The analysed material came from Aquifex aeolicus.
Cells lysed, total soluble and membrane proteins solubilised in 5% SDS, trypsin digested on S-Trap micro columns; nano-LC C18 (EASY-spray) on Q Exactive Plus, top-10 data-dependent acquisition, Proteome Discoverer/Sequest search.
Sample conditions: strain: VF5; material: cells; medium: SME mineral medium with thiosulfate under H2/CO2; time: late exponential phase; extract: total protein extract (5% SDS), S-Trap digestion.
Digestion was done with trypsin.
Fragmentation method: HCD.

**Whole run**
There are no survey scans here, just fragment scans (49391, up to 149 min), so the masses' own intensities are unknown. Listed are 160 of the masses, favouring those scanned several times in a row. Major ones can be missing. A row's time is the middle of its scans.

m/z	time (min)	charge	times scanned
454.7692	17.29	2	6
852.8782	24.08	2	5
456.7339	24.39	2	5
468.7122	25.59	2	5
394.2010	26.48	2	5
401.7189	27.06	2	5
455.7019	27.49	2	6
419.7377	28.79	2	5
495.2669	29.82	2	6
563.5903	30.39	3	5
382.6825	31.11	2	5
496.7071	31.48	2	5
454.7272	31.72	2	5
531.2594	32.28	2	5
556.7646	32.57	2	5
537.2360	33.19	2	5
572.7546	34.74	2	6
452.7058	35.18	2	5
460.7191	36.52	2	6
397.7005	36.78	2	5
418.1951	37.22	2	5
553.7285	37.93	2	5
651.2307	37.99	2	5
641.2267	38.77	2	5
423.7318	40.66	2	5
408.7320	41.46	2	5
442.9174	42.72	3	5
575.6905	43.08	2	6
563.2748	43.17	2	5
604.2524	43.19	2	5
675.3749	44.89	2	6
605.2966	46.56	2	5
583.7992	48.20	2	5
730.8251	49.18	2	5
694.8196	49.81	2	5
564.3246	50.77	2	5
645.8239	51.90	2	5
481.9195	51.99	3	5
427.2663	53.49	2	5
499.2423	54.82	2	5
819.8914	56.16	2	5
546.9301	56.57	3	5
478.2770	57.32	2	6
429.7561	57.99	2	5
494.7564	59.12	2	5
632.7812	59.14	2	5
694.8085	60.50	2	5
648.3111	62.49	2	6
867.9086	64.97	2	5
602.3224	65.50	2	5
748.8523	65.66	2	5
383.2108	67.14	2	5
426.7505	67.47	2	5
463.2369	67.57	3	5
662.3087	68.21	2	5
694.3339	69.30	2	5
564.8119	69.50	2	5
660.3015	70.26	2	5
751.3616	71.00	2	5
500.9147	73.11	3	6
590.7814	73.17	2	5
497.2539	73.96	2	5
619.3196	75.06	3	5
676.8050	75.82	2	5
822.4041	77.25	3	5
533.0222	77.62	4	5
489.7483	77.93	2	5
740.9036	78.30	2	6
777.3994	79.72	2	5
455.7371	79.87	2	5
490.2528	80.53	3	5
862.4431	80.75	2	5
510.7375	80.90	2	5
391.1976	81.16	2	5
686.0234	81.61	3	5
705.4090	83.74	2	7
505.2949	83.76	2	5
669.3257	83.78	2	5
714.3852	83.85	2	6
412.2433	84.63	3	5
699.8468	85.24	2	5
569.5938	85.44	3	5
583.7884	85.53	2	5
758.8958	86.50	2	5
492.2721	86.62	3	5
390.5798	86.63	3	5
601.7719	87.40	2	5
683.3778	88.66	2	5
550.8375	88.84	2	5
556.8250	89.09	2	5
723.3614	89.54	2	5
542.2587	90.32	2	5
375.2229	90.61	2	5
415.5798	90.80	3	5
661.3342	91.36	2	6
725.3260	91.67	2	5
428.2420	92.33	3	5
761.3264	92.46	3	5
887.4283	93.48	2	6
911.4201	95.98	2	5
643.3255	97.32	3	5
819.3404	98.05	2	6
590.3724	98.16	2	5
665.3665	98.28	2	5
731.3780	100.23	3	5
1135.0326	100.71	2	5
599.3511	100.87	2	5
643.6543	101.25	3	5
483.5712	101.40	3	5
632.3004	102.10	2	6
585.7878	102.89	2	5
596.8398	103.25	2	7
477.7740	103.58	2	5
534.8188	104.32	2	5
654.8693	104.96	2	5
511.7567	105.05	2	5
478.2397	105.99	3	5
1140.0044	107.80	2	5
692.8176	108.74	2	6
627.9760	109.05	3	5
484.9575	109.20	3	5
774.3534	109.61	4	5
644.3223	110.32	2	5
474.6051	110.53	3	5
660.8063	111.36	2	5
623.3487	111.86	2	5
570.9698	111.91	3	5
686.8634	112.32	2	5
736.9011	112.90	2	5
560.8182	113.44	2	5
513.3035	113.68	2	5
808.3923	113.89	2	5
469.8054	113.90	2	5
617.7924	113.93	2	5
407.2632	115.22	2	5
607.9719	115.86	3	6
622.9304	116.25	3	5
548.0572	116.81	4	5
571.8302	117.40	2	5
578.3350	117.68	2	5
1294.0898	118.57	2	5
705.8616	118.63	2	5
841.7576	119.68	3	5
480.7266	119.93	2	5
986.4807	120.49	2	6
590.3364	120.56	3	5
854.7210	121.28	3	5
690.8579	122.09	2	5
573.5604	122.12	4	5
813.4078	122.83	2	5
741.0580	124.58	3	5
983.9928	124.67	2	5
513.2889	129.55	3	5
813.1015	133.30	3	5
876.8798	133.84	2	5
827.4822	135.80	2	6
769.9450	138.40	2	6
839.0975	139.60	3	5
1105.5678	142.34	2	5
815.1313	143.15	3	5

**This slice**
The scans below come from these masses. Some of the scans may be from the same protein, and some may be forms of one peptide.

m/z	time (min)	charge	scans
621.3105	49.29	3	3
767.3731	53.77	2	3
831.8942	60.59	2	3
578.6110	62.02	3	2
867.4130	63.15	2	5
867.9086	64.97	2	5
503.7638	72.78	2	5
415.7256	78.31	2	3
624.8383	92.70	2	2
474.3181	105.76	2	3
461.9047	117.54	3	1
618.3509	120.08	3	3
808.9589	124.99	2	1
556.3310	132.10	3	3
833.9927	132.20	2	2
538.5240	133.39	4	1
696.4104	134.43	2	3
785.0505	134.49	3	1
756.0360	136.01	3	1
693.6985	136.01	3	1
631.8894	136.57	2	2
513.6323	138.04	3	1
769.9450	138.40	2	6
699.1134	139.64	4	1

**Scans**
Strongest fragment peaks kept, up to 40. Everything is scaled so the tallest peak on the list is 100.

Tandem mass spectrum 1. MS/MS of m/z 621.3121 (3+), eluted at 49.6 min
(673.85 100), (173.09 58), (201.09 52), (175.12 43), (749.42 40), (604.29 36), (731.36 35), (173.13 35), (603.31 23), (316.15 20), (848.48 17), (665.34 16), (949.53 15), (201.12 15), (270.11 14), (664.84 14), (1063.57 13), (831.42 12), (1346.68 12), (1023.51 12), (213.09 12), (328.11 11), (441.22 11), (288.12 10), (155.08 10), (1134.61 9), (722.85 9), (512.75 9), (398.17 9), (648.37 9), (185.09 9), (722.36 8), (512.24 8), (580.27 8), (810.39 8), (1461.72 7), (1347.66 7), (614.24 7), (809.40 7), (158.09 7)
Identified fragments: 648.37 (y6); 749.42 (y7 +T); 848.48 (y8 +V); 949.53 (y9 +T); 1063.57 (y10 +N); 1134.61 (y11 +A); 1346.68 (y13 +PD); 673.85 (y13++); 1461.72 (y14 +D); 731.36 (y14++); 831.42 (y16++ +SI); 201.09 (b2 +AE); 288.12 (b3 +S); 664.84 (y13-H2O++); 665.34 (y13-NH3++); 722.36 (y14-H2O++); 722.85 (y14-NH3++); 270.11 (b3-H2O); 173.09 (a2); 173.13 (int SI-CO); 185.09 (int DP-CO); 201.12 (int SI); 213.09 (int DP); 316.15 (int SID); 328.11 (int DPD); 398.17 (int PDAN)
Putative IDs:
#1 AESIDPDANTVTTQSGKK, 0.99
Protein: Sulfide-quinone reductase (sqr, O67931)

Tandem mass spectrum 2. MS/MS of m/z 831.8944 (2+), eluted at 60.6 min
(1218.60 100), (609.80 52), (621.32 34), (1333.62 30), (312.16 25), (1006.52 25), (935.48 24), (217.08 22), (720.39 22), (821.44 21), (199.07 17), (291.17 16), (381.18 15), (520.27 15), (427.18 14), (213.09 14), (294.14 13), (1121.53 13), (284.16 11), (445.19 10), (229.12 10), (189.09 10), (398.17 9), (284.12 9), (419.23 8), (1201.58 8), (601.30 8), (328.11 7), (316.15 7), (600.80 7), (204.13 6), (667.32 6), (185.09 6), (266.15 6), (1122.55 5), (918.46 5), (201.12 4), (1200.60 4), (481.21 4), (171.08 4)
Identified fragments: 204.13 (y2 +GK); 291.17 (y3 +S); 419.23 (y4 +Q); 520.27 (y5 +T); 621.32 (y6 +T); 720.39 (y7 +V); 821.44 (y8 +T); 935.48 (y9 +N); 1006.52 (y10 +A); 1121.53 (y11 +D); 1218.60 (y12 +P); 609.80 (y12++); 1333.62 (y13 +D); 667.32 (y13++); 217.08 (b2 +ES); 445.19 (b4 +ID); 918.46 (y9-NH3); 1201.58 (y12-NH3); 600.80 (y12-H2O++); 601.30 (y12-NH3++); 199.07 (b2-H2O); 312.16 (b3-H2O); 427.18 (b4-H2O); 189.09 (a2); 185.09 (int DP-CO); 201.12 (int SI); 213.09 (int DP); 229.12 (int ID); 284.12 (int PDA); 316.15 (int SID); 328.11 (int DPD); 398.17 (int PDAN)
Putative IDs:
#1 ESIDPDANTVTTQSGK, 0.99
Protein: Sulfide-quinone reductase (sqr, O67931)

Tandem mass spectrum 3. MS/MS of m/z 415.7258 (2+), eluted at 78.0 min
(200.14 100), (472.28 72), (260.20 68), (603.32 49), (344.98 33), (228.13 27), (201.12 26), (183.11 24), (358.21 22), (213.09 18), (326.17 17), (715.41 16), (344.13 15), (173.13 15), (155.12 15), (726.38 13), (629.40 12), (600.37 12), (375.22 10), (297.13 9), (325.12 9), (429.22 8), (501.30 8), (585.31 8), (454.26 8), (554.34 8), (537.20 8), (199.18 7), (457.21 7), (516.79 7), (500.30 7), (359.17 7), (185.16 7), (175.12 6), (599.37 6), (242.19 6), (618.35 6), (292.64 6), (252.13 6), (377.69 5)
Identified fragments: 260.20 (y2 +LK); 375.22 (y3 +D); 472.28 (y4 +P); 603.32 (y5 +M); 228.13 (b2 +NL); 359.17 (b3 +M); 242.19 (y2-H2O); 454.26 (y4-H2O); 585.31 (y5-H2O); 200.14 (a2); 213.09 (int PD); 326.17 (int PDL); 344.13 (int MPD); 457.21 (int LMPD)
Putative IDs:
#1 NLMPDLK, 0.98
Protein: Sulfide-quinone reductase (sqr, O67931)

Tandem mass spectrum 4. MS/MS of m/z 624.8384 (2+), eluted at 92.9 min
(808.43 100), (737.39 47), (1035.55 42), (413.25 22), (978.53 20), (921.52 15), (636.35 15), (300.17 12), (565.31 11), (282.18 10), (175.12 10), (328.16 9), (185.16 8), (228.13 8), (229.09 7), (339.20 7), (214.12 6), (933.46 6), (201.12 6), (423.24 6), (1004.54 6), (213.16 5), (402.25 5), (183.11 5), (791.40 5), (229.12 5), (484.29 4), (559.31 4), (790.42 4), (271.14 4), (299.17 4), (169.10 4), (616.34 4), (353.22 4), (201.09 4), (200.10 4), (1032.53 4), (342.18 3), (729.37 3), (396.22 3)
Identified fragments: 175.12 (y1 +R); 402.25 (y3 +NL); 565.31 (y4 +Y); 636.35 (y5 +A); 737.39 (y6 +T); 808.43 (y7 +A); 921.52 (y8 +I); 978.53 (y9 +G); 1035.55 (y10 +G); 214.12 (b3 +GGV); 271.14 (b4 +G); 328.16 (b5 +G); 790.42 (y7-H2O); 791.40 (y7-NH3); 423.24 (b6-H2O); 300.17 (a5); 228.13 (int NL); 299.17 (int GGIA)
Putative IDs:
#1 GGVGGIATAYNLR, 0.99
Protein: Sulfide-quinone reductase (sqr, O67931)

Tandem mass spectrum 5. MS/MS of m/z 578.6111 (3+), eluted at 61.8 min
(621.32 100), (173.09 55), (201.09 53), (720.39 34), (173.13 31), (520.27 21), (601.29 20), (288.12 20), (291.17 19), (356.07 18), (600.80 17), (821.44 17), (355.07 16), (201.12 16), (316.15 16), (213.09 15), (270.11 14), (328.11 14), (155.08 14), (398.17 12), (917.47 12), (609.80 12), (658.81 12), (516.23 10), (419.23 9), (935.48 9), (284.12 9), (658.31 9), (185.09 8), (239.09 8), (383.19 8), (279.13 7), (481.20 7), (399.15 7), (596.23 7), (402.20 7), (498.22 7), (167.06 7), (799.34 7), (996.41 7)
Compared with scan 2, this peptide measures about 71.04 Da heavier. The peaks in common include scan 2's y3, y4, y5, y6, y7, y8, y9 and y12++. Shifted by that mass: scan 2's b2 to 288.12 (b3 here), b4 to 516.23 (b5 here).
Identified fragments: 291.17 (y3 +SGK); 419.23 (y4 +Q); 520.27 (y5 +T); 621.32 (y6 +T); 720.39 (y7 +V); 821.44 (y8 +T); 935.48 (y9 +N); 609.80 (y12++ +PDA); 201.09 (b2 +AE); 288.12 (b3 +S); 516.23 (b5 +ID); 799.34 (b8 +PDA); 917.47 (y9-H2O); 600.80 (y12-H2O++); 601.29 (y12-NH3++); 658.31 (y13-H2O++); 270.11 (b3-H2O); 383.19 (b4-H2O); 498.22 (b5-H2O); 173.09 (a2); 173.13 (int SI-CO); 185.09 (int DP-CO); 201.12 (int SI); 213.09 (int DP); 284.12 (int PDA); 316.15 (int SID); 328.11 (int DPD); 398.17 (int PDAN); 399.15 (int DPDA); 658.81 (y13-H2O++ isotope)
Putative IDs:
#1 AESIDPDANTVTTQSGK, 0.99
Protein: Sulfide-quinone reductase (sqr, O67931)

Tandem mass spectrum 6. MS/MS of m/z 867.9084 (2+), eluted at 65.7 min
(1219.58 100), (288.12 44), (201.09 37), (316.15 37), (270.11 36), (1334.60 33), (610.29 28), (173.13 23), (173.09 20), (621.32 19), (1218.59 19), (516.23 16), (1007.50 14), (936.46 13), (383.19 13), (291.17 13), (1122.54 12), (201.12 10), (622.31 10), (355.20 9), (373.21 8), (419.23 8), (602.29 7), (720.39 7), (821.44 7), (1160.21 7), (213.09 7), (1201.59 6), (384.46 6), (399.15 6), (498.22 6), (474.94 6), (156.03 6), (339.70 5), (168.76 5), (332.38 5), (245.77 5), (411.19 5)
Relative to scan 5, the neutral mass is about 0.99 Da heavier. The peaks in common include scan 5's b2, b3, b5, y3, y4, y6, y7 and y8. Moved by the same mass, divided by the ion's charge: scan 5's y9 to 936.46, y12++ to 610.29.
Identified fragments: 291.17 (y3 +SGK); 419.23 (y4 +Q); 621.32 (y6 +TT); 720.39 (y7 +V); 821.44 (y8 +T); 936.46 (y9 +N(deam)); 1007.50 (y10 +A); 1122.54 (y11 +D); 1219.58 (y12 +P); 610.29 (y12++); 1334.60 (y13 +D); 201.09 (b2 +AE); 288.12 (b3 +S); 516.23 (b5 +ID); 270.11 (b3-H2O); 383.19 (b4-H2O); 498.22 (b5-H2O); 173.09 (a2); 173.13 (int SI-CO); 201.12 (int SI); 213.09 (int DP); 316.15 (int SID); 399.15 (int DPDA)
Putative IDs:
#1 AESIDPDAN(deam)TVTTQSGK, 0.99
Protein: Sulfide-quinone reductase (sqr, O67931)

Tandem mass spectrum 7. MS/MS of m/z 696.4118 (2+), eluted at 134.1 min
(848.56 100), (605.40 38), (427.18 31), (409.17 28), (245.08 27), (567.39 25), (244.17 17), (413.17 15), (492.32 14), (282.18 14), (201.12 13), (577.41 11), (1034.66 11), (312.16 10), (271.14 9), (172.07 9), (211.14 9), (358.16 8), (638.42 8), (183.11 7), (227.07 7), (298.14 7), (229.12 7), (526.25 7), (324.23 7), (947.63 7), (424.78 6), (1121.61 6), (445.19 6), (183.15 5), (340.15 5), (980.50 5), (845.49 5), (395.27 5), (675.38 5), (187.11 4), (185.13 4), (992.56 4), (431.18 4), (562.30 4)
Identified fragments: 244.17 (y2 +PK); 567.39 (y5 +PLL); 638.42 (y6 +A); 848.56 (y8 +PL); 424.78 (y8++); 947.63 (y9 +V); 1034.66 (y10 +S); 245.08 (b2 +ED); 358.16 (b3 +I); 445.19 (b4 +S); 227.07 (b2-H2O); 340.15 (b3-H2O); 427.18 (b4-H2O); 526.25 (b5-H2O); 183.11 (int IS-H2O); 183.15 (int PL-CO); 185.13 (int LA); 187.11 (int SV); 201.12 (int IS); 211.14 (int PL); 229.12 (int DI); 282.18 (int PLA); 324.23 (int PLL); 395.27 (int LAPL); 492.32 (int PLAPL); 605.40 (int PLAPLL)
Putative IDs:
#1 EDISVPLAPLLPK, 0.99
Protein: Sulfide-quinone reductase (sqr, O67931)

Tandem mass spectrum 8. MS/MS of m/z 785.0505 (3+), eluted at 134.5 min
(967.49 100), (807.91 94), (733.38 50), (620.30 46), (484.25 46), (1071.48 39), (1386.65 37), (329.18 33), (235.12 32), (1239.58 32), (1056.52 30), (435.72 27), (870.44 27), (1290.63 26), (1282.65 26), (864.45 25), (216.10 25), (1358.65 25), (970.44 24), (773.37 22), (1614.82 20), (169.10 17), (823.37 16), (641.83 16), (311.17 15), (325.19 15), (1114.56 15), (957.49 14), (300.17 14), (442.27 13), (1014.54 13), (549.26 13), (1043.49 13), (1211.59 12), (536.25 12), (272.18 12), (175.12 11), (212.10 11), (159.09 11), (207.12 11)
Identified fragments: 175.12 (y1 +R); 549.26 (y4 +MGW); 620.30 (y5 +A); 733.38 (y6 +L); 870.44 (y7 +H); 435.72 (y7++); 967.49 (y8 +P); 484.25 (y8++); 1114.56 (y9 +F); 1282.65 (y11 +PA); 641.83 (y11++); 823.37 (b7); 970.44 (b8 +F); 1071.48 (b9 +T); 536.25 (b9++); 1239.58 (b11 +PA); 1386.65 (b12 +F); 1043.49 (a9); 1211.59 (a11); 1358.65 (a12); 169.10 (int PA); 207.12 (int PH-CO); 235.12 (int PH); 159.09 (Imm-W)
Putative IDs:
#1 SDRPYFGFTPAFPHLAMGWR, 0.99
Protein: Sulfide-quinone reductase (sqr, O67931)

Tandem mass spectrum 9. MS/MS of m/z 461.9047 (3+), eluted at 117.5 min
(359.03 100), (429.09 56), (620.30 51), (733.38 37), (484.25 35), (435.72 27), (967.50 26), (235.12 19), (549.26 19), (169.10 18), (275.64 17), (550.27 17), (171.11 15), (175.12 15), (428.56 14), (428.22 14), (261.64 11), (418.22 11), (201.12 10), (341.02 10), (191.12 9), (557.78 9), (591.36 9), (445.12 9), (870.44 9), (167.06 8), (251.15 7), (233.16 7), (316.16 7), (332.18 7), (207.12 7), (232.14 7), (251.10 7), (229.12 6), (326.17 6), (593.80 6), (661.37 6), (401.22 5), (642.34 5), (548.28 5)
Compared with scan 8, this peptide measures about 969.44 Da lighter. Shared peaks include scan 8's y1, y4, y5, y6, y7, y7++, y8 and y8++.
Identified fragments: 175.12 (y1 +R); 418.22 (y3 +GW); 549.26 (y4 +M); 620.30 (y5 +A); 733.38 (y6 +L); 870.44 (y7 +H); 435.72 (y7++); 967.50 (y8 +P); 484.25 (y8++); 557.78 (y9++ +F); 428.22 (y11+++ +PA); 326.17 (b6++); 171.11 (a2); 316.16 (int PAF); 550.27 (int PAFPH); 428.56 (y11+++ isotope)
Putative IDs:
#1 TPAFPHLAMGWR, 0.99
Protein: Sulfide-quinone reductase (sqr, O67931)

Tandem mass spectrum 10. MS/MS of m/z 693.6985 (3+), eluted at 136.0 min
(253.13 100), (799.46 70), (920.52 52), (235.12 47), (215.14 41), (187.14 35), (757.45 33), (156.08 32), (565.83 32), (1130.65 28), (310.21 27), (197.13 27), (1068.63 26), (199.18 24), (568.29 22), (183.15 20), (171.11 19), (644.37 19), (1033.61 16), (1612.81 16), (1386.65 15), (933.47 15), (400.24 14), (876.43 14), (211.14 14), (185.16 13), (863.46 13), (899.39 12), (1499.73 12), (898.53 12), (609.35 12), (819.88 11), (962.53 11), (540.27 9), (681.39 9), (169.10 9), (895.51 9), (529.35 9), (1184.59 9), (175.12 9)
Identified fragments: 156.08 (y1 +H); 253.13 (y2 +P); 568.29 (y5 +PAF); 819.88 (y14++); 876.43 (y15++ +I); 215.14 (b2 +IT); 799.46 (b7); 400.24 (b7++); 235.12 (y2-H2O); 197.13 (b2-H2O); 310.21 (b3-H2O); 187.14 (a2); 169.10 (int PA)
Putative IDs:
#1 ITLISDRPYFGFTPAFPH, 0.85
#2 another sequence or form, 0.15
Protein: Sulfide-quinone reductase (sqr, O67931)

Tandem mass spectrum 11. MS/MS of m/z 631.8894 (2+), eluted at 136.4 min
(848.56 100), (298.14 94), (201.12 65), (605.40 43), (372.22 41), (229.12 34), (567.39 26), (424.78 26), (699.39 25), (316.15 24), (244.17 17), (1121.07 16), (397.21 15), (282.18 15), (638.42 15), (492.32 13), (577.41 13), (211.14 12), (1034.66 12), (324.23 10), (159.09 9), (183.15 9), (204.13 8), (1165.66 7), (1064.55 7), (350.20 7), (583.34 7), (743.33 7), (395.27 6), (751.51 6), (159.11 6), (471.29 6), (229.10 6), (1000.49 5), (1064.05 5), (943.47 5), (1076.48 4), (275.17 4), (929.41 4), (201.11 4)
Compared with scan 7, the neutral mass is about 129.04 Da lighter. The peaks in common include that scan's y2, y5, y6, y8, y8++ and y10. Shifted by that mass: scan 7's b3 to 229.12 (b2 here), b4 to 316.15 (b3 here).
Identified fragments: 244.17 (y2 +PK); 567.39 (y5 +PLL); 638.42 (y6 +A); 751.51 (y7 +L); 848.56 (y8 +P); 424.78 (y8++); 1034.66 (y10 +SV); 229.12 (b2 +DI); 316.15 (b3 +S); 298.14 (b3-H2O); 397.21 (b4-H2O); 201.12 (a2); 183.15 (int PL-CO); 211.14 (int PL); 282.18 (int PLA); 324.23 (int PLL); 395.27 (int LAPL); 492.32 (int PLAPL); 605.40 (int PLAPLL)
Putative IDs:
#1 DISVPLAPLLPK, 0.99
Protein: Sulfide-quinone reductase (sqr, O67931)

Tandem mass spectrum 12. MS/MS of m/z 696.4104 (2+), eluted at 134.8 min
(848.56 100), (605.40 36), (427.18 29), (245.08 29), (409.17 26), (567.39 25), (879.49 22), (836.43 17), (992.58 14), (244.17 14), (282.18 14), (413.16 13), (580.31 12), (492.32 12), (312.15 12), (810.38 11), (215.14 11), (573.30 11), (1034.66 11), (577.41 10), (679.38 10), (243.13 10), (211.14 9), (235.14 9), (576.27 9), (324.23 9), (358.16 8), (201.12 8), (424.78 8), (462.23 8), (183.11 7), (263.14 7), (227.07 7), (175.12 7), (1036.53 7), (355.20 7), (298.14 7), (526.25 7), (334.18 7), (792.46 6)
Same precursor as scan 7. Shared peaks include scan 7's b2, b3, y2, y5, y8, y8++ and y10.
Identified fragments: 244.17 (y2 +PK); 567.39 (y5 +PLL); 848.56 (y8 +PLA); 424.78 (y8++); 1034.66 (y10 +SV); 245.08 (b2 +ED); 358.16 (b3 +I); 227.07 (b2-H2O); 427.18 (b4-H2O); 526.25 (b5-H2O); 183.11 (int IS-H2O); 201.12 (int IS); 211.14 (int PL); 282.18 (int PLA); 324.23 (int PLL); 492.32 (int PLAPL); 605.40 (int PLAPLL)
Putative IDs:
#1 EDISVPLAPLLPK, 0.85
#2 another sequence or form, 0.15
Protein: Sulfide-quinone reductase (sqr, O67931)

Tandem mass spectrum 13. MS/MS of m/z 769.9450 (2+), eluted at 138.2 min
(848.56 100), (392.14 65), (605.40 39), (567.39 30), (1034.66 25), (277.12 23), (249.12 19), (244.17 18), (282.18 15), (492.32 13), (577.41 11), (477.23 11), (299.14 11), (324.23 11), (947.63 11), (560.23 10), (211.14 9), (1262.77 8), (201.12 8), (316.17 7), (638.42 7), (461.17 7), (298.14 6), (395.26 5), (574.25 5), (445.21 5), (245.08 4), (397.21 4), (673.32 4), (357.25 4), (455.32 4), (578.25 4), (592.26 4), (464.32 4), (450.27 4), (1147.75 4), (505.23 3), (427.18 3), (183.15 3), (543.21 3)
Relative to scan 7, this peptide measures about 147.07 Da heavier. Shared peaks include scan 7's y2, y5, y6, y8, y9 and y10. Shifted by that mass: scan 7's b2 to 392.14 (b3 here), b3 to 505.23 (b4 here), b4 to 592.26 (b5 here).
Identified fragments: 244.17 (y2 +PK); 357.25 (y3 +L); 567.39 (y5 +PL); 638.42 (y6 +A); 848.56 (y8 +PL); 947.63 (y9 +V); 1034.66 (y10 +S); 1147.75 (y11 +I); 1262.77 (y12 +D); 277.12 (b2 +FE); 392.14 (b3 +D); 505.23 (b4 +I); 592.26 (b5 +S); 574.25 (b5-H2O); 673.32 (b6-H2O); 249.12 (a2); 477.23 (a4); 183.15 (int PL-CO); 201.12 (int IS); 211.14 (int PL); 245.08 (int ED); 282.18 (int PLA); 324.23 (int PLL); 395.26 (int LAPL); 492.32 (int PLAPL); 605.40 (int PLAPLL)
Putative IDs:
#1 FEDISVPLAPLLPK, 0.99
Protein: Sulfide-quinone reductase (sqr, O67931)

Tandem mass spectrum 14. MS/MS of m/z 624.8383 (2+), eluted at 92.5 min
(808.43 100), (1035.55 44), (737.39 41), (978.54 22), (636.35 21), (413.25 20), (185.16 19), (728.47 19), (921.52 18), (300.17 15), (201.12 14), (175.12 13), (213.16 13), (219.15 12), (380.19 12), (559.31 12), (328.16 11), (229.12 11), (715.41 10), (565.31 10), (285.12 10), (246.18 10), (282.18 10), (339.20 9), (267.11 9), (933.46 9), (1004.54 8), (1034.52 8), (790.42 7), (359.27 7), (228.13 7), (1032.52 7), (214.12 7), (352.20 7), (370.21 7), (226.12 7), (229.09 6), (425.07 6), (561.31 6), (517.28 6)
The same precursor as scan 4 and at about the same time. Recurring here: scan 4's y1, y4, y5, y6, y7, y8, y9 and y10.
Identified fragments: 175.12 (y1 +R); 565.31 (y4 +YNL); 636.35 (y5 +A); 737.39 (y6 +T); 808.43 (y7 +A); 921.52 (y8 +I); 978.54 (y9 +G); 1035.55 (y10 +G); 214.12 (b3 +GGV); 328.16 (b5 +GG); 790.42 (y7-H2O); 300.17 (a5); 228.13 (int NL)
Putative IDs:
#1 GGVGGIATAYNLR, 0.99
Protein: Sulfide-quinone reductase (sqr, O67931)

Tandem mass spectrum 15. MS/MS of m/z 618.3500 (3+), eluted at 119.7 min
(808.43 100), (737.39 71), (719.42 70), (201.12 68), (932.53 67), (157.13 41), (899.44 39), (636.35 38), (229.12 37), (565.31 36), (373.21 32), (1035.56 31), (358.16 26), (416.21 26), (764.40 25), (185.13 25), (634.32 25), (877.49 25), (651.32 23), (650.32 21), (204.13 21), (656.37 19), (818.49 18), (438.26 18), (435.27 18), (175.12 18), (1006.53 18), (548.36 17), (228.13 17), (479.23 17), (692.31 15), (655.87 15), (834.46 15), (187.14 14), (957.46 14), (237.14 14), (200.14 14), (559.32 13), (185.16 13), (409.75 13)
Relative to scan 4, the neutral mass is about 604.37 Da heavier. The peaks in common include scan 4's y1, y4, y5, y6, y7 and y10. Shifted by that mass: that scan's b3 to 818.49 (b9 here), b5 to 932.53 (b11 here).
Identified fragments: 175.12 (y1 +R); 565.31 (y4 +YNL); 636.35 (y5 +A); 737.39 (y6 +T); 808.43 (y7 +A); 1035.56 (y10 +GGI); 237.14 (b2 +HV); 435.27 (b4 +VV); 548.36 (b5 +I); 719.42 (b8 +GGG); 818.49 (b9 +V); 409.75 (b9++); 438.26 (b10++ +G); 932.53 (b11 +G); 157.13 (int IA-CO); 185.13 (int IA); 200.14 (int NL-CO); 228.13 (int NL)
Putative IDs:
#1 HVVVIGGGVGGIATAYNLR, 0.99
Protein: Sulfide-quinone reductase (sqr, O67931)

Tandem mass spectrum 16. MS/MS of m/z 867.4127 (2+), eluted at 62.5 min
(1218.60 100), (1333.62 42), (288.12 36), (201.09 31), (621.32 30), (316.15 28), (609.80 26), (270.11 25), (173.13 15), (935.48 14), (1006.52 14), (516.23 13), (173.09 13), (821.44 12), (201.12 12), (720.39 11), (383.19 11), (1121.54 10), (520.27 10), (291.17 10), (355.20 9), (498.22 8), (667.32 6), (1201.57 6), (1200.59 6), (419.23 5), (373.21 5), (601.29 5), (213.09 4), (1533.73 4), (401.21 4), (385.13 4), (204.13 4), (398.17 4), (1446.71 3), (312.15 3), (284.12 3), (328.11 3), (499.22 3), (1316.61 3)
Same neutral mass as scan 5, at another charge. The peaks in common include that scan's y3, y4, y5, y6, y7, y8, y9 and y12++.
Identified fragments: 204.13 (y2 +GK); 291.17 (y3 +S); 419.23 (y4 +Q); 520.27 (y5 +T); 621.32 (y6 +T); 720.39 (y7 +V); 821.44 (y8 +T); 935.48 (y9 +N); 1006.52 (y10 +A); 1121.54 (y11 +D); 1218.60 (y12 +P); 609.80 (y12++); 1333.62 (y13 +D); 667.32 (y13++); 1446.71 (y14 +I); 1533.73 (y15 +S); 201.09 (b2 +AE); 288.12 (b3 +S); 401.21 (b4 +I); 516.23 (b5 +D); 1200.59 (y12-H2O); 1201.57 (y12-NH3); 601.29 (y12-NH3++); 270.11 (b3-H2O); 383.19 (b4-H2O); 498.22 (b5-H2O); 173.09 (a2); 373.21 (a4); 173.13 (int SI-CO); 201.12 (int SI); 213.09 (int DP); 284.12 (int PDA); 316.15 (int SID); 328.11 (int DPD); 398.17 (int PDAN); 499.22 (int PDANT)
Putative IDs:
#1 AESIDPDANTVTTQSGK, 0.99
Protein: Sulfide-quinone reductase (sqr, O67931)

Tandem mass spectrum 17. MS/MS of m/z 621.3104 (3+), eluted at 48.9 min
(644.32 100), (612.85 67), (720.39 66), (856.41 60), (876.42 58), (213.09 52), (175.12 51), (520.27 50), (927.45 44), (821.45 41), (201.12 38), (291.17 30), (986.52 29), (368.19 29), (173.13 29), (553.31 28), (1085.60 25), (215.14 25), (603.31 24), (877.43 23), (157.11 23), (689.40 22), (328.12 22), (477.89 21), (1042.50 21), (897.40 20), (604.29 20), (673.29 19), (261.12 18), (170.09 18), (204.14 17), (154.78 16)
Against scan 5, the neutral mass is about 128.10 Da heavier. Recurring here: scan 5's y3, y5, y7 and y8. Shifted by that mass: that scan's b5 to 644.32 (b6 here), b8 to 927.45 (b9 here).
Identified fragments: 204.14 (y2 +GK); 291.17 (y3 +S); 520.27 (y5 +TQ); 720.39 (y7 +VT); 821.45 (y8 +T); 644.32 (b6); 856.41 (b8 +PD); 927.45 (b9 +A); 603.31 (y6-H2O); 604.29 (y6-NH3); 173.13 (int SI-CO); 201.12 (int SI); 213.09 (int DP); 328.12 (int DPD)
Putative IDs:
#1 KAESIDPDANTVTTQSGK, 0.90
Protein: Sulfide-quinone reductase (sqr, O67931)

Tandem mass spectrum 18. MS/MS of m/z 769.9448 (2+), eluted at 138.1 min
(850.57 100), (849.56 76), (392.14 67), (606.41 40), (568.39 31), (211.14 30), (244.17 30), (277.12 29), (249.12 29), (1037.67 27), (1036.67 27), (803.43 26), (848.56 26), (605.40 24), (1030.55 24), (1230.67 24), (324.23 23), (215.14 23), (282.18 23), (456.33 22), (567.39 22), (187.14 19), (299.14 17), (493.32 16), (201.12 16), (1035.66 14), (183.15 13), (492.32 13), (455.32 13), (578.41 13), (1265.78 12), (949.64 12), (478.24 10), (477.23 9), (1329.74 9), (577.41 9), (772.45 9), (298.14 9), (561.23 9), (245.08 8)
The same precursor as scan 13 and at about the same time. Shared peaks include scan 13's b2, b3, y2, y5 and y8.
Identified fragments: 244.17 (y2 +PK); 567.39 (y5 +PLL); 848.56 (y8 +PLA); 277.12 (b2 +FE); 392.14 (b3 +D); 249.12 (a2); 282.18 (int PLA); 324.23 (int PLL); 492.32 (int PLAPL); 605.40 (int PLAPLL)
Putative IDs:
#1 FEDISVPLAPLLPK, 0.90
Protein: Sulfide-quinone reductase (sqr, O67931)

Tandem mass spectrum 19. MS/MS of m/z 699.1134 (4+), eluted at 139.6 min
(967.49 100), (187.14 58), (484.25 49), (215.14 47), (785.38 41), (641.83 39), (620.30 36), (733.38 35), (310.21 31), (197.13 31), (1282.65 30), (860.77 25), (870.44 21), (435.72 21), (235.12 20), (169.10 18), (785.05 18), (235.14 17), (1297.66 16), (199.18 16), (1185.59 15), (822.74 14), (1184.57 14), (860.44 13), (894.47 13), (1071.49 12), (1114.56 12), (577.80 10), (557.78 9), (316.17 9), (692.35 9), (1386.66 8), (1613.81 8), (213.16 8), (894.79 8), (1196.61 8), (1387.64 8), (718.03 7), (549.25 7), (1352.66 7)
Compared with scan 8, the neutral mass is about 440.29 Da heavier. Shared peaks include that scan's y6, y7, y7++, y8, y8++, y9, y11 and y11++.
Identified fragments: 620.30 (y5); 733.38 (y6 +L); 870.44 (y7 +H); 435.72 (y7++); 967.49 (y8 +P); 484.25 (y8++); 1114.56 (y9 +F); 557.78 (y9++); 1185.59 (y10 +A); 1282.65 (y11 +P); 641.83 (y11++); 692.35 (y12++ +T); 785.05 (y20+++); 822.74 (y21+++ +I); 860.44 (y22+++ +L); 215.14 (b2 +IT); 197.13 (b2-H2O); 310.21 (b3-H2O); 187.14 (a2); 169.10 (int PA); 235.12 (int PH); 316.17 (int PAF); 785.38 (y20+++ isotope); 860.77 (y22+++ isotope)
Putative IDs:
#1 ITLISDRPYFGFTPAFPHLAMGWR, 0.99
Protein: Sulfide-quinone reductase (sqr, O67931)

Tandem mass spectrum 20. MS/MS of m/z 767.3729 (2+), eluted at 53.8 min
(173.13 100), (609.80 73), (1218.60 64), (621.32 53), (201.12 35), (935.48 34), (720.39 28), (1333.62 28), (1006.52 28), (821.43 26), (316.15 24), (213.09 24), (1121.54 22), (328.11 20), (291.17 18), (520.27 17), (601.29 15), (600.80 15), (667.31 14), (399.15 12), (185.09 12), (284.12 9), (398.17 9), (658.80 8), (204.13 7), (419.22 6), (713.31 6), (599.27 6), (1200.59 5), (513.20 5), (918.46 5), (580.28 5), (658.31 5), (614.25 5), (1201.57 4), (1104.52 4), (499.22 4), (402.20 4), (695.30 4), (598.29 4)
Relative to scan 2, the neutral mass is about 129.04 Da lighter. The peaks in common include that scan's y8, y9, y10, y11, y12, y12++, y13 and y13++. Shifted by that mass: scan 2's b4 to 316.15 (b3 here).
Identified fragments: 204.13 (y2 +GK); 291.17 (y3 +S); 419.22 (y4 +Q); 520.27 (y5 +T); 621.32 (y6 +T); 720.39 (y7 +V); 821.43 (y8 +T); 935.48 (y9 +N); 1006.52 (y10 +A); 1121.54 (y11 +D); 1218.60 (y12 +P); 609.80 (y12++); 1333.62 (y13 +D); 667.31 (y13++); 201.12 (b2 +SI); 316.15 (b3 +D); 713.31 (b7); 402.20 (y4-NH3); 918.46 (y9-NH3); 1104.52 (y11-NH3); 1200.59 (y12-H2O); 1201.57 (y12-NH3); 600.80 (y12-H2O++); 601.29 (y12-NH3++); 658.31 (y13-H2O++); 658.80 (y13-NH3++); 695.30 (b7-H2O); 173.13 (a2); 185.09 (int DP-CO); 213.09 (int DP); 284.12 (int PDA); 328.11 (int DPD); 398.17 (int PDAN); 399.15 (int DPDA); 499.22 (int PDANT); 598.29 (int PDANTV)
Putative IDs:
#1 SIDPDANTVTTQSGK, 0.99
Protein: Sulfide-quinone reductase (sqr, O67931)

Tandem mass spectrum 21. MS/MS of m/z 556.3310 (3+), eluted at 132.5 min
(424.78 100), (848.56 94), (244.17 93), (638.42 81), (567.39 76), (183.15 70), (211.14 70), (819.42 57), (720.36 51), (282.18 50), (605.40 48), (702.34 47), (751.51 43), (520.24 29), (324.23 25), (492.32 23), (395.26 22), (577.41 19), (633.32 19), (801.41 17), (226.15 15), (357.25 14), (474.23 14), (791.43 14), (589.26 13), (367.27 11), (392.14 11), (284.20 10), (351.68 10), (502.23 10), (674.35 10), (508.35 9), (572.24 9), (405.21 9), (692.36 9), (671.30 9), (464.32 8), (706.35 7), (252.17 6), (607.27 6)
Compared with scan 13, this peptide measures about 128.10 Da heavier. Recurring here: scan 13's y2, y3, y5, y6 and y8. Shifted by that mass: that scan's b2 to 405.21 (b3 here), b3 to 520.24 (b4 here), b4 to 633.32 (b5 here), b5 to 720.36 (b6 here).
Identified fragments: 244.17 (y2 +PK); 357.25 (y3 +L); 567.39 (y5 +PL); 284.20 (y5++); 638.42 (y6 +A); 751.51 (y7 +L); 848.56 (y8 +P); 424.78 (y8++); 405.21 (b3 +KFE); 520.24 (b4 +D); 633.32 (b5 +I); 720.36 (b6 +S); 819.42 (b7 +V); 226.15 (y2-H2O); 502.23 (b4-H2O); 702.34 (b6-H2O); 351.68 (b6-H2O++); 801.41 (b7-H2O); 692.36 (a6); 791.43 (a7); 183.15 (int PL-CO); 211.14 (int PL); 282.18 (int PLA); 324.23 (int PLL); 392.14 (int FED); 395.26 (int LAPL); 492.32 (int PLAPL); 605.40 (int PLAPLL)
Putative IDs:
#1 KFEDISVPLAPLLPK, 0.99
Protein: Sulfide-quinone reductase (sqr, O67931)

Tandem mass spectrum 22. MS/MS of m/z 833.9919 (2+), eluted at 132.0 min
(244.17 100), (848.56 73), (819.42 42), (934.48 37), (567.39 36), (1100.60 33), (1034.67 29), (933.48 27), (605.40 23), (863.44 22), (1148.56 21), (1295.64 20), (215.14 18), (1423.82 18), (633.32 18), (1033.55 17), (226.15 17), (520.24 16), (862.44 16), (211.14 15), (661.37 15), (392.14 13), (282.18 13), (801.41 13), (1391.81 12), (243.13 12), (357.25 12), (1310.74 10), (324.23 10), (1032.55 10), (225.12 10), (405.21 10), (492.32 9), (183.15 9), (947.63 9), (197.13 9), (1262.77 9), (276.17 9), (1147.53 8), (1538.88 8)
Same neutral mass as scan 21, at another charge and at about the same time. Shared peaks include that scan's b3, b4, b5, b7, y2, y3, y5 and y8.
Identified fragments: 244.17 (y2 +PK); 357.25 (y3 +L); 567.39 (y5 +PL); 848.56 (y8 +PLA); 947.63 (y9 +V); 1034.67 (y10 +S); 1262.77 (y12 +DI); 1391.81 (y13 +E); 1538.88 (y14 +F); 276.17 (b2 +KF); 405.21 (b3 +E); 520.24 (b4 +D); 633.32 (b5 +I); 819.42 (b7 +SV); 1100.60 (b10 +PLA); 1310.74 (b12 +PL); 1423.82 (b13 +L); 226.15 (y2-H2O); 801.41 (b7-H2O); 183.15 (int PL-CO); 197.13 (int VP); 211.14 (int PL); 282.18 (int PLA); 324.23 (int PLL); 392.14 (int FED); 492.32 (int PLAPL); 605.40 (int PLAPLL)
Putative IDs:
#1 KFEDISVPLAPLLPK, 0.99
Protein: Sulfide-quinone reductase (sqr, O67931)
Apparently also in the isolation window: ELEFDVASNPEFLR, charge 2, m/z 833.41; its peaks: 243.13 (b2); 661.37 (y5); 862.44 (y7); 933.48 (y8); 1032.55 (y9)

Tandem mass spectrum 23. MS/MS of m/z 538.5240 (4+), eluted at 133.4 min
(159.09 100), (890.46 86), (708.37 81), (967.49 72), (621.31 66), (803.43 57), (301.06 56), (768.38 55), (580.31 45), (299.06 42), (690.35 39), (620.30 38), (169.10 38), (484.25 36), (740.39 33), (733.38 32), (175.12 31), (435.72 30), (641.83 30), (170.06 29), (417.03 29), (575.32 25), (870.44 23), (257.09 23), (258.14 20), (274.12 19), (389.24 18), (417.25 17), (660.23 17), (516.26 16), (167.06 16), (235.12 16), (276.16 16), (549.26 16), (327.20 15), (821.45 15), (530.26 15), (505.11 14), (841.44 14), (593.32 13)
Relative to scan 8, this peptide measures about 202.06 Da lighter. The peaks in common include scan 8's y4, y5, y6, y7, y7++, y8, y8++ and y11++. Moved by the same mass: that scan's b7 to 621.31 (b5 here), b8 to 768.38 (b6 here).
Identified fragments: 175.12 (y1 +R); 549.26 (y4 +MGW); 620.30 (y5 +A); 733.38 (y6 +L); 870.44 (y7 +H); 435.72 (y7++); 967.49 (y8 +P); 484.25 (y8++); 641.83 (y11++ +PAF); 621.31 (b5); 768.38 (b6 +F); 593.32 (a5); 740.39 (a6); 159.09 (Imm-W)
Putative IDs:
#1 RPYFGFTPAFPHLAMGWR, 0.99
Protein: Sulfide-quinone reductase (sqr, O67931)

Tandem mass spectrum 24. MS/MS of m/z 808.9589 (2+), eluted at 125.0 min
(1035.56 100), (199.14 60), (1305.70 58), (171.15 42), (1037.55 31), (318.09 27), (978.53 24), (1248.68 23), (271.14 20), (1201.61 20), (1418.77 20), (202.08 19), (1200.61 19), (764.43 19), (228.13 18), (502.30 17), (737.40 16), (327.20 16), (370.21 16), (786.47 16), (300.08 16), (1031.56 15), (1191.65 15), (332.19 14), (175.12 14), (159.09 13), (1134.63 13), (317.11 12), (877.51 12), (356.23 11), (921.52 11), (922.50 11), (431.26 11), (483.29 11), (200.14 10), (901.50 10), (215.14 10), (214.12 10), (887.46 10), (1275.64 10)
Against scan 15, this peptide measures about 236.12 Da lighter. Recurring here: scan 15's y1, y6 and y10. Moved by the same mass: that scan's b4 to 199.14 (b2 here), b8 to 483.29 (b6 here).
Identified fragments: 175.12 (y1 +R); 737.40 (y6); 921.52 (y8 +IA); 978.53 (y9 +G); 1035.56 (y10 +G); 1134.63 (y11 +V); 1191.65 (y12 +G); 1248.68 (y13 +G); 1305.70 (y14 +G); 1418.77 (y15 +I); 199.14 (b2 +VV); 483.29 (b6); 171.15 (a2); 200.14 (int NL-CO); 214.12 (int GGV); 228.13 (int NL); 271.14 (int GGGV); 327.20 (int VIGG)
Putative IDs:
#1 VVIGGGVGGIATAYNLR, 0.99
Protein: Sulfide-quinone reductase (sqr, O67931)

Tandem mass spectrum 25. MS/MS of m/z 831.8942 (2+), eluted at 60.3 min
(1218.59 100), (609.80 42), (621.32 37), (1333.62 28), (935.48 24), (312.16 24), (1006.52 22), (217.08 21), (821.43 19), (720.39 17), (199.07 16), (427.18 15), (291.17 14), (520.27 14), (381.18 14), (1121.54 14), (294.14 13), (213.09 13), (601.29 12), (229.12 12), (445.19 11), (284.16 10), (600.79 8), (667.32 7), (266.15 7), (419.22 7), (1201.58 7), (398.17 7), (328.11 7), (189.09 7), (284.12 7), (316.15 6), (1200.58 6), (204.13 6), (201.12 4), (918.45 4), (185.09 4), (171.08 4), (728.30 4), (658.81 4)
Same precursor as scan 2 and at about the same time. The peaks in common include that scan's y8, y9, y10, y11, y12, y12++, y13 and y13++.
Identified fragments: 204.13 (y2 +GK); 291.17 (y3 +S); 419.22 (y4 +Q); 520.27 (y5 +T); 621.32 (y6 +T); 720.39 (y7 +V); 821.43 (y8 +T); 935.48 (y9 +N); 1006.52 (y10 +A); 1121.54 (y11 +D); 1218.59 (y12 +P); 609.80 (y12++); 1333.62 (y13 +D); 667.32 (y13++); 217.08 (b2 +ES); 445.19 (b4 +ID); 728.30 (b7 +PDA); 918.45 (y9-NH3); 1200.58 (y12-H2O); 1201.58 (y12-NH3); 600.79 (y12-H2O++); 601.29 (y12-NH3++); 658.81 (y13-NH3++); 199.07 (b2-H2O); 312.16 (b3-H2O); 427.18 (b4-H2O); 189.09 (a2); 185.09 (int DP-CO); 201.12 (int SI); 213.09 (int DP); 229.12 (int ID); 284.12 (int PDA); 316.15 (int SID); 328.11 (int DPD); 398.17 (int PDAN)
Putative IDs:
#1 ESIDPDANTVTTQSGK, 0.99
Protein: Sulfide-quinone reductase (sqr, O67931)

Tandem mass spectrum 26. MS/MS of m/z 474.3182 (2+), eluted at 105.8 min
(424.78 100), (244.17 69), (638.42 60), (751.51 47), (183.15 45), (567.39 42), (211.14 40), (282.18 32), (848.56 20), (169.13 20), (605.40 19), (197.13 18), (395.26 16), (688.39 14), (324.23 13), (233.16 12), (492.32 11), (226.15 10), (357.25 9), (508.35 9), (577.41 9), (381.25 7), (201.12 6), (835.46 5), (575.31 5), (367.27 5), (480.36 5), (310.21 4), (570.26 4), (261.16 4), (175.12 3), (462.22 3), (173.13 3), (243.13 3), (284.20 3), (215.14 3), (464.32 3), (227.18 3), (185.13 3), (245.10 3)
Relative to scan 11, this peptide measures about 315.14 Da lighter. The peaks in common include that scan's y2, y5, y6, y7, y8 and y8++.
Identified fragments: 244.17 (y2 +PK); 357.25 (y3 +L); 567.39 (y5 +PL); 284.20 (y5++); 638.42 (y6 +A); 751.51 (y7 +L); 848.56 (y8 +P); 424.78 (y8++); 197.13 (b2 +VP); 310.21 (b3 +L); 381.25 (b4 +A); 226.15 (y2-H2O); 169.13 (a2); 183.15 (int PL-CO); 185.13 (int LA); 211.14 (int PL); 227.18 (int LL); 282.18 (int PLA); 324.23 (int PLL); 395.26 (int LAPL); 492.32 (int PLAPL); 605.40 (int PLAPLL)
Putative IDs:
#1 VPLAPLLPK, 0.99
Protein: Sulfide-quinone reductase (sqr, O67931)

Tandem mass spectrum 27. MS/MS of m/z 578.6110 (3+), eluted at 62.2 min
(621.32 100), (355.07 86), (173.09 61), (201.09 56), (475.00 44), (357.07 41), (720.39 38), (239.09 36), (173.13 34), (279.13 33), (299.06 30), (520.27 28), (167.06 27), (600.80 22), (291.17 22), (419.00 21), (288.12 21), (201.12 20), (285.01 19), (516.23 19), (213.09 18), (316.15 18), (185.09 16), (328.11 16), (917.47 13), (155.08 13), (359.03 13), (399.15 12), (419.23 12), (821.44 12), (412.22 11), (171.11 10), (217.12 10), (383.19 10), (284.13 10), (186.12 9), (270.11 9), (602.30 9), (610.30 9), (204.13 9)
Same precursor as scan 5 and at about the same time. Recurring here: that scan's b3, b5, y3, y4, y5, y6, y7 and y8.
Identified fragments: 204.13 (y2 +GK); 291.17 (y3 +S); 419.23 (y4 +Q); 520.27 (y5 +T); 621.32 (y6 +T); 720.39 (y7 +V); 821.44 (y8 +T); 201.09 (b2 +AE); 288.12 (b3 +S); 516.23 (b5 +ID); 186.12 (y2-H2O); 917.47 (y9-H2O); 600.80 (y12-H2O++); 270.11 (b3-H2O); 383.19 (b4-H2O); 173.09 (a2); 173.13 (int SI-CO); 185.09 (int DP-CO); 201.12 (int SI); 213.09 (int DP); 284.13 (int PDA); 316.15 (int SID); 328.11 (int DPD); 399.15 (int DPDA)
Putative IDs:
#1 AESIDPDANTVTTQSGK, 0.99
Protein: Sulfide-quinone reductase (sqr, O67931)

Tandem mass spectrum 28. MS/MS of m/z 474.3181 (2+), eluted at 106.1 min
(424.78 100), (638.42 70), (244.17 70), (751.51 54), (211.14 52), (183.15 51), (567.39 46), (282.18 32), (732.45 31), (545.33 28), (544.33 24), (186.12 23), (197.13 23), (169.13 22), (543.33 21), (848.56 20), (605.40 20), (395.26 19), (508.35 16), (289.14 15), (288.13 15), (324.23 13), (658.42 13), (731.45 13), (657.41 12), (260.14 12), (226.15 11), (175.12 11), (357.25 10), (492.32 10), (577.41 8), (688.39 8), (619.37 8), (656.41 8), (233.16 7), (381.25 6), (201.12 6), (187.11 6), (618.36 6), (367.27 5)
Same precursor as scan 26 and at about the same time. The peaks in common include that scan's b4, y2, y3, y5, y6, y7, y8 and y8++.
Identified fragments: 244.17 (y2 +PK); 357.25 (y3 +L); 567.39 (y5 +PL); 638.42 (y6 +A); 751.51 (y7 +L); 848.56 (y8 +P); 424.78 (y8++); 197.13 (b2 +VP); 381.25 (b4 +LA); 226.15 (y2-H2O); 169.13 (a2); 183.15 (int PL-CO); 211.14 (int PL); 282.18 (int PLA); 324.23 (int PLL); 395.26 (int LAPL); 492.32 (int PLAPL); 605.40 (int PLAPLL)
Putative IDs:
#1 VPLAPLLPK, 0.99
Protein: Sulfide-quinone reductase (sqr, O67931)

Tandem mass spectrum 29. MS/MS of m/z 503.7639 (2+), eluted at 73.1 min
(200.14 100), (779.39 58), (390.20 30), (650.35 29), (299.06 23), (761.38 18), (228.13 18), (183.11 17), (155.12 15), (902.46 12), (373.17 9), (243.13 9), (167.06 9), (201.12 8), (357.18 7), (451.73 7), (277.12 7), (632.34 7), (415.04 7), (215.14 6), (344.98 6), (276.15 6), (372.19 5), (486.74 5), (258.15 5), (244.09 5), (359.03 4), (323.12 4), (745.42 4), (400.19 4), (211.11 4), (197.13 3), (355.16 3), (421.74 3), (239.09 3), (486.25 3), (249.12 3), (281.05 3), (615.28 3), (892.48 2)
Identified fragments: 276.15 (y2 +EK); 390.20 (y3 +N); 650.35 (y5 +FI); 779.39 (y6 +E); 892.48 (y7 +I); 228.13 (b2 +NI); 357.18 (b3 +E); 258.15 (y2-H2O); 372.19 (y3-H2O); 373.17 (y3-NH3); 632.34 (y5-H2O); 761.38 (y6-H2O); 211.11 (b2-NH3); 200.14 (a2); 215.14 (int IE-CO); 243.13 (int IE); 244.09 (int NE); 249.12 (int EF-CO); 277.12 (int EF)
Putative IDs:
#1 NIEFINEK, 0.99
Protein: Sulfide-quinone reductase (sqr, O67931)

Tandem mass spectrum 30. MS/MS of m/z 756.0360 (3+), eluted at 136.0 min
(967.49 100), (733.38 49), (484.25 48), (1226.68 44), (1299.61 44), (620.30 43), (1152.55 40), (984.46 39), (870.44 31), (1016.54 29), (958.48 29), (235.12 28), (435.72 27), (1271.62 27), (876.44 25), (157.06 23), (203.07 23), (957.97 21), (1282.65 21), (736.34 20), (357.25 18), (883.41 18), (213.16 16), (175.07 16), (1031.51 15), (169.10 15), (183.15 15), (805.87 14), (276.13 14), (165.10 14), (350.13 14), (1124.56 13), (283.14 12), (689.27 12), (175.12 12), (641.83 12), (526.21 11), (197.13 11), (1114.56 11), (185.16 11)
Against scan 8, this peptide measures about 87.04 Da lighter. The peaks in common include that scan's y6, y7, y7++, y8, y8++, y9, y11 and y11++. Moved by the same mass: scan 8's b7 to 736.34 (b6 here), b8 to 883.41 (b7 here), b9 to 984.46 (b8 here), b11 to 1152.55 (b10 here), b12 to 1299.61 (b11 here).
Identified fragments: 175.12 (y1 +R); 620.30 (y5); 733.38 (y6 +L); 870.44 (y7 +H); 435.72 (y7++); 967.49 (y8 +P); 484.25 (y8++); 1114.56 (y9 +F); 1282.65 (y11 +PA); 641.83 (y11++); 736.34 (b6); 883.41 (b7 +F); 984.46 (b8 +T); 1152.55 (b10 +PA); 1299.61 (b11 +F); 1271.62 (a11); 169.10 (int PA); 235.12 (int PH)
Putative IDs:
#1 DRPYFGFTPAFPHLAMGWR, 0.99
Protein: Sulfide-quinone reductase (sqr, O67931)

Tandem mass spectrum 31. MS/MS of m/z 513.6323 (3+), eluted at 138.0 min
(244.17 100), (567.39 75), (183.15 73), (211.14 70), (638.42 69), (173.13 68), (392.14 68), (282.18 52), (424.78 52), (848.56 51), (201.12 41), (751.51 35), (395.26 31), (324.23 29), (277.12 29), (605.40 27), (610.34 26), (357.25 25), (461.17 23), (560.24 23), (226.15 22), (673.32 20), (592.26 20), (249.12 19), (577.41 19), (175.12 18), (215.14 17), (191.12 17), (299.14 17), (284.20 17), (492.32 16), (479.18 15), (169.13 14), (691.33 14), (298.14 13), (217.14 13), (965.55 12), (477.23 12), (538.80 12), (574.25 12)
Same neutral mass as scan 18, in a different charge state and at about the same time. The peaks in common include that scan's b2, b3, y2, y5 and y8.
Identified fragments: 244.17 (y2 +PK); 357.25 (y3 +L); 567.39 (y5 +PL); 284.20 (y5++); 638.42 (y6 +A); 751.51 (y7 +L); 848.56 (y8 +P); 424.78 (y8++); 277.12 (b2 +FE); 392.14 (b3 +D); 592.26 (b5 +IS); 691.33 (b6 +V); 226.15 (y2-H2O); 574.25 (b5-H2O); 673.32 (b6-H2O); 249.12 (a2); 173.13 (int IS-CO); 183.15 (int PL-CO); 201.12 (int IS); 211.14 (int PL); 282.18 (int PLA); 324.23 (int PLL); 395.26 (int LAPL); 492.32 (int PLAPL); 605.40 (int PLAPLL)
Putative IDs:
#1 FEDISVPLAPLLPK, 0.99
Protein: Sulfide-quinone reductase (sqr, O67931)

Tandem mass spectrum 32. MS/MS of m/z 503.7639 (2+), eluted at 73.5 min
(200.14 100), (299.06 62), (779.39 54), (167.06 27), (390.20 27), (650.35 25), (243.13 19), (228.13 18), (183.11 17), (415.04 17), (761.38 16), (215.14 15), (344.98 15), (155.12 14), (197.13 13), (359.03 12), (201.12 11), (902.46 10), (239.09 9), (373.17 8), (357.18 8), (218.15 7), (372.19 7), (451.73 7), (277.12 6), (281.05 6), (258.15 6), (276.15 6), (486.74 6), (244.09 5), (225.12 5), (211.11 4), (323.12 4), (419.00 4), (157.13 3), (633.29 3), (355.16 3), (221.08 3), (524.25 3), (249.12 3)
The same precursor as scan 29 and at about the same time. The peaks in common include that scan's b2, b3, y2, y3, y5 and y6.
Identified fragments: 276.15 (y2 +EK); 390.20 (y3 +N); 650.35 (y5 +FI); 779.39 (y6 +E); 228.13 (b2 +NI); 357.18 (b3 +E); 258.15 (y2-H2O); 372.19 (y3-H2O); 373.17 (y3-NH3); 761.38 (y6-H2O); 211.11 (b2-NH3); 200.14 (a2); 215.14 (int IE-CO); 225.12 (int IE-H2O); 243.13 (int IE); 244.09 (int NE); 249.12 (int EF-CO); 277.12 (int EF)
Putative IDs:
#1 NIEFINEK, 0.95
Protein: Sulfide-quinone reductase (sqr, O67931)

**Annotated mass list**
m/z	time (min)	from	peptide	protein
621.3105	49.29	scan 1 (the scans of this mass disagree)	AESIDPDANTVTTQSGKK	sqr
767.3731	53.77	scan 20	SIDPDANTVTTQSGK	sqr
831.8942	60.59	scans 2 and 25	ESIDPDANTVTTQSGK	sqr
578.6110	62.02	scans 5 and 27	AESIDPDANTVTTQSGK	sqr
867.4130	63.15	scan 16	AESIDPDANTVTTQSGK	sqr
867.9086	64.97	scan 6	AESIDPDAN(deam)TVTTQSGK	sqr
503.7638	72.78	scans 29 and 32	NIEFINEK	sqr
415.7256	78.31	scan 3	NLMPDLK	sqr
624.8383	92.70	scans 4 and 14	GGVGGIATAYNLR	sqr
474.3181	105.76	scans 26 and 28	VPLAPLLPK	sqr
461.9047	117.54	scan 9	TPAFPHLAMGWR	sqr
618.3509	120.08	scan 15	HVVVIGGGVGGIATAYNLR	sqr
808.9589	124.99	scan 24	VVIGGGVGGIATAYNLR	sqr
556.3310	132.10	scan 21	KFEDISVPLAPLLPK	sqr
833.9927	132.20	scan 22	KFEDISVPLAPLLPK	sqr
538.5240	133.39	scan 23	RPYFGFTPAFPHLAMGWR	sqr
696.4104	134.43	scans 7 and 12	EDISVPLAPLLPK	sqr
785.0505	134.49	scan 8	SDRPYFGFTPAFPHLAMGWR	sqr
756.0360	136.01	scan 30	DRPYFGFTPAFPHLAMGWR	sqr
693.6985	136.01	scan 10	ITLISDRPYFGFTPAFPH	sqr
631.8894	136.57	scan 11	DISVPLAPLLPK	sqr
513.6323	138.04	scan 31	FEDISVPLAPLLPK	sqr
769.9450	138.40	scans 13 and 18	FEDISVPLAPLLPK	sqr
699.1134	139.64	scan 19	ITLISDRPYFGFTPAFPHLAMGWR	sqr

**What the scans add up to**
- Scans 1, 2, 3, 4, 5, 6, 7, 8, 9, 10, 11, 12, 13, 14, 15, 16, 17, 18, 19, 20, 21, 22, 23, 24, 25, 26, 27, 28, 29, 30, 31 and 32: 21 peptides of Sulfide-quinone reductase (sqr, O67931). These scans cover residues 4-68 and 70-95 of its 430 residues.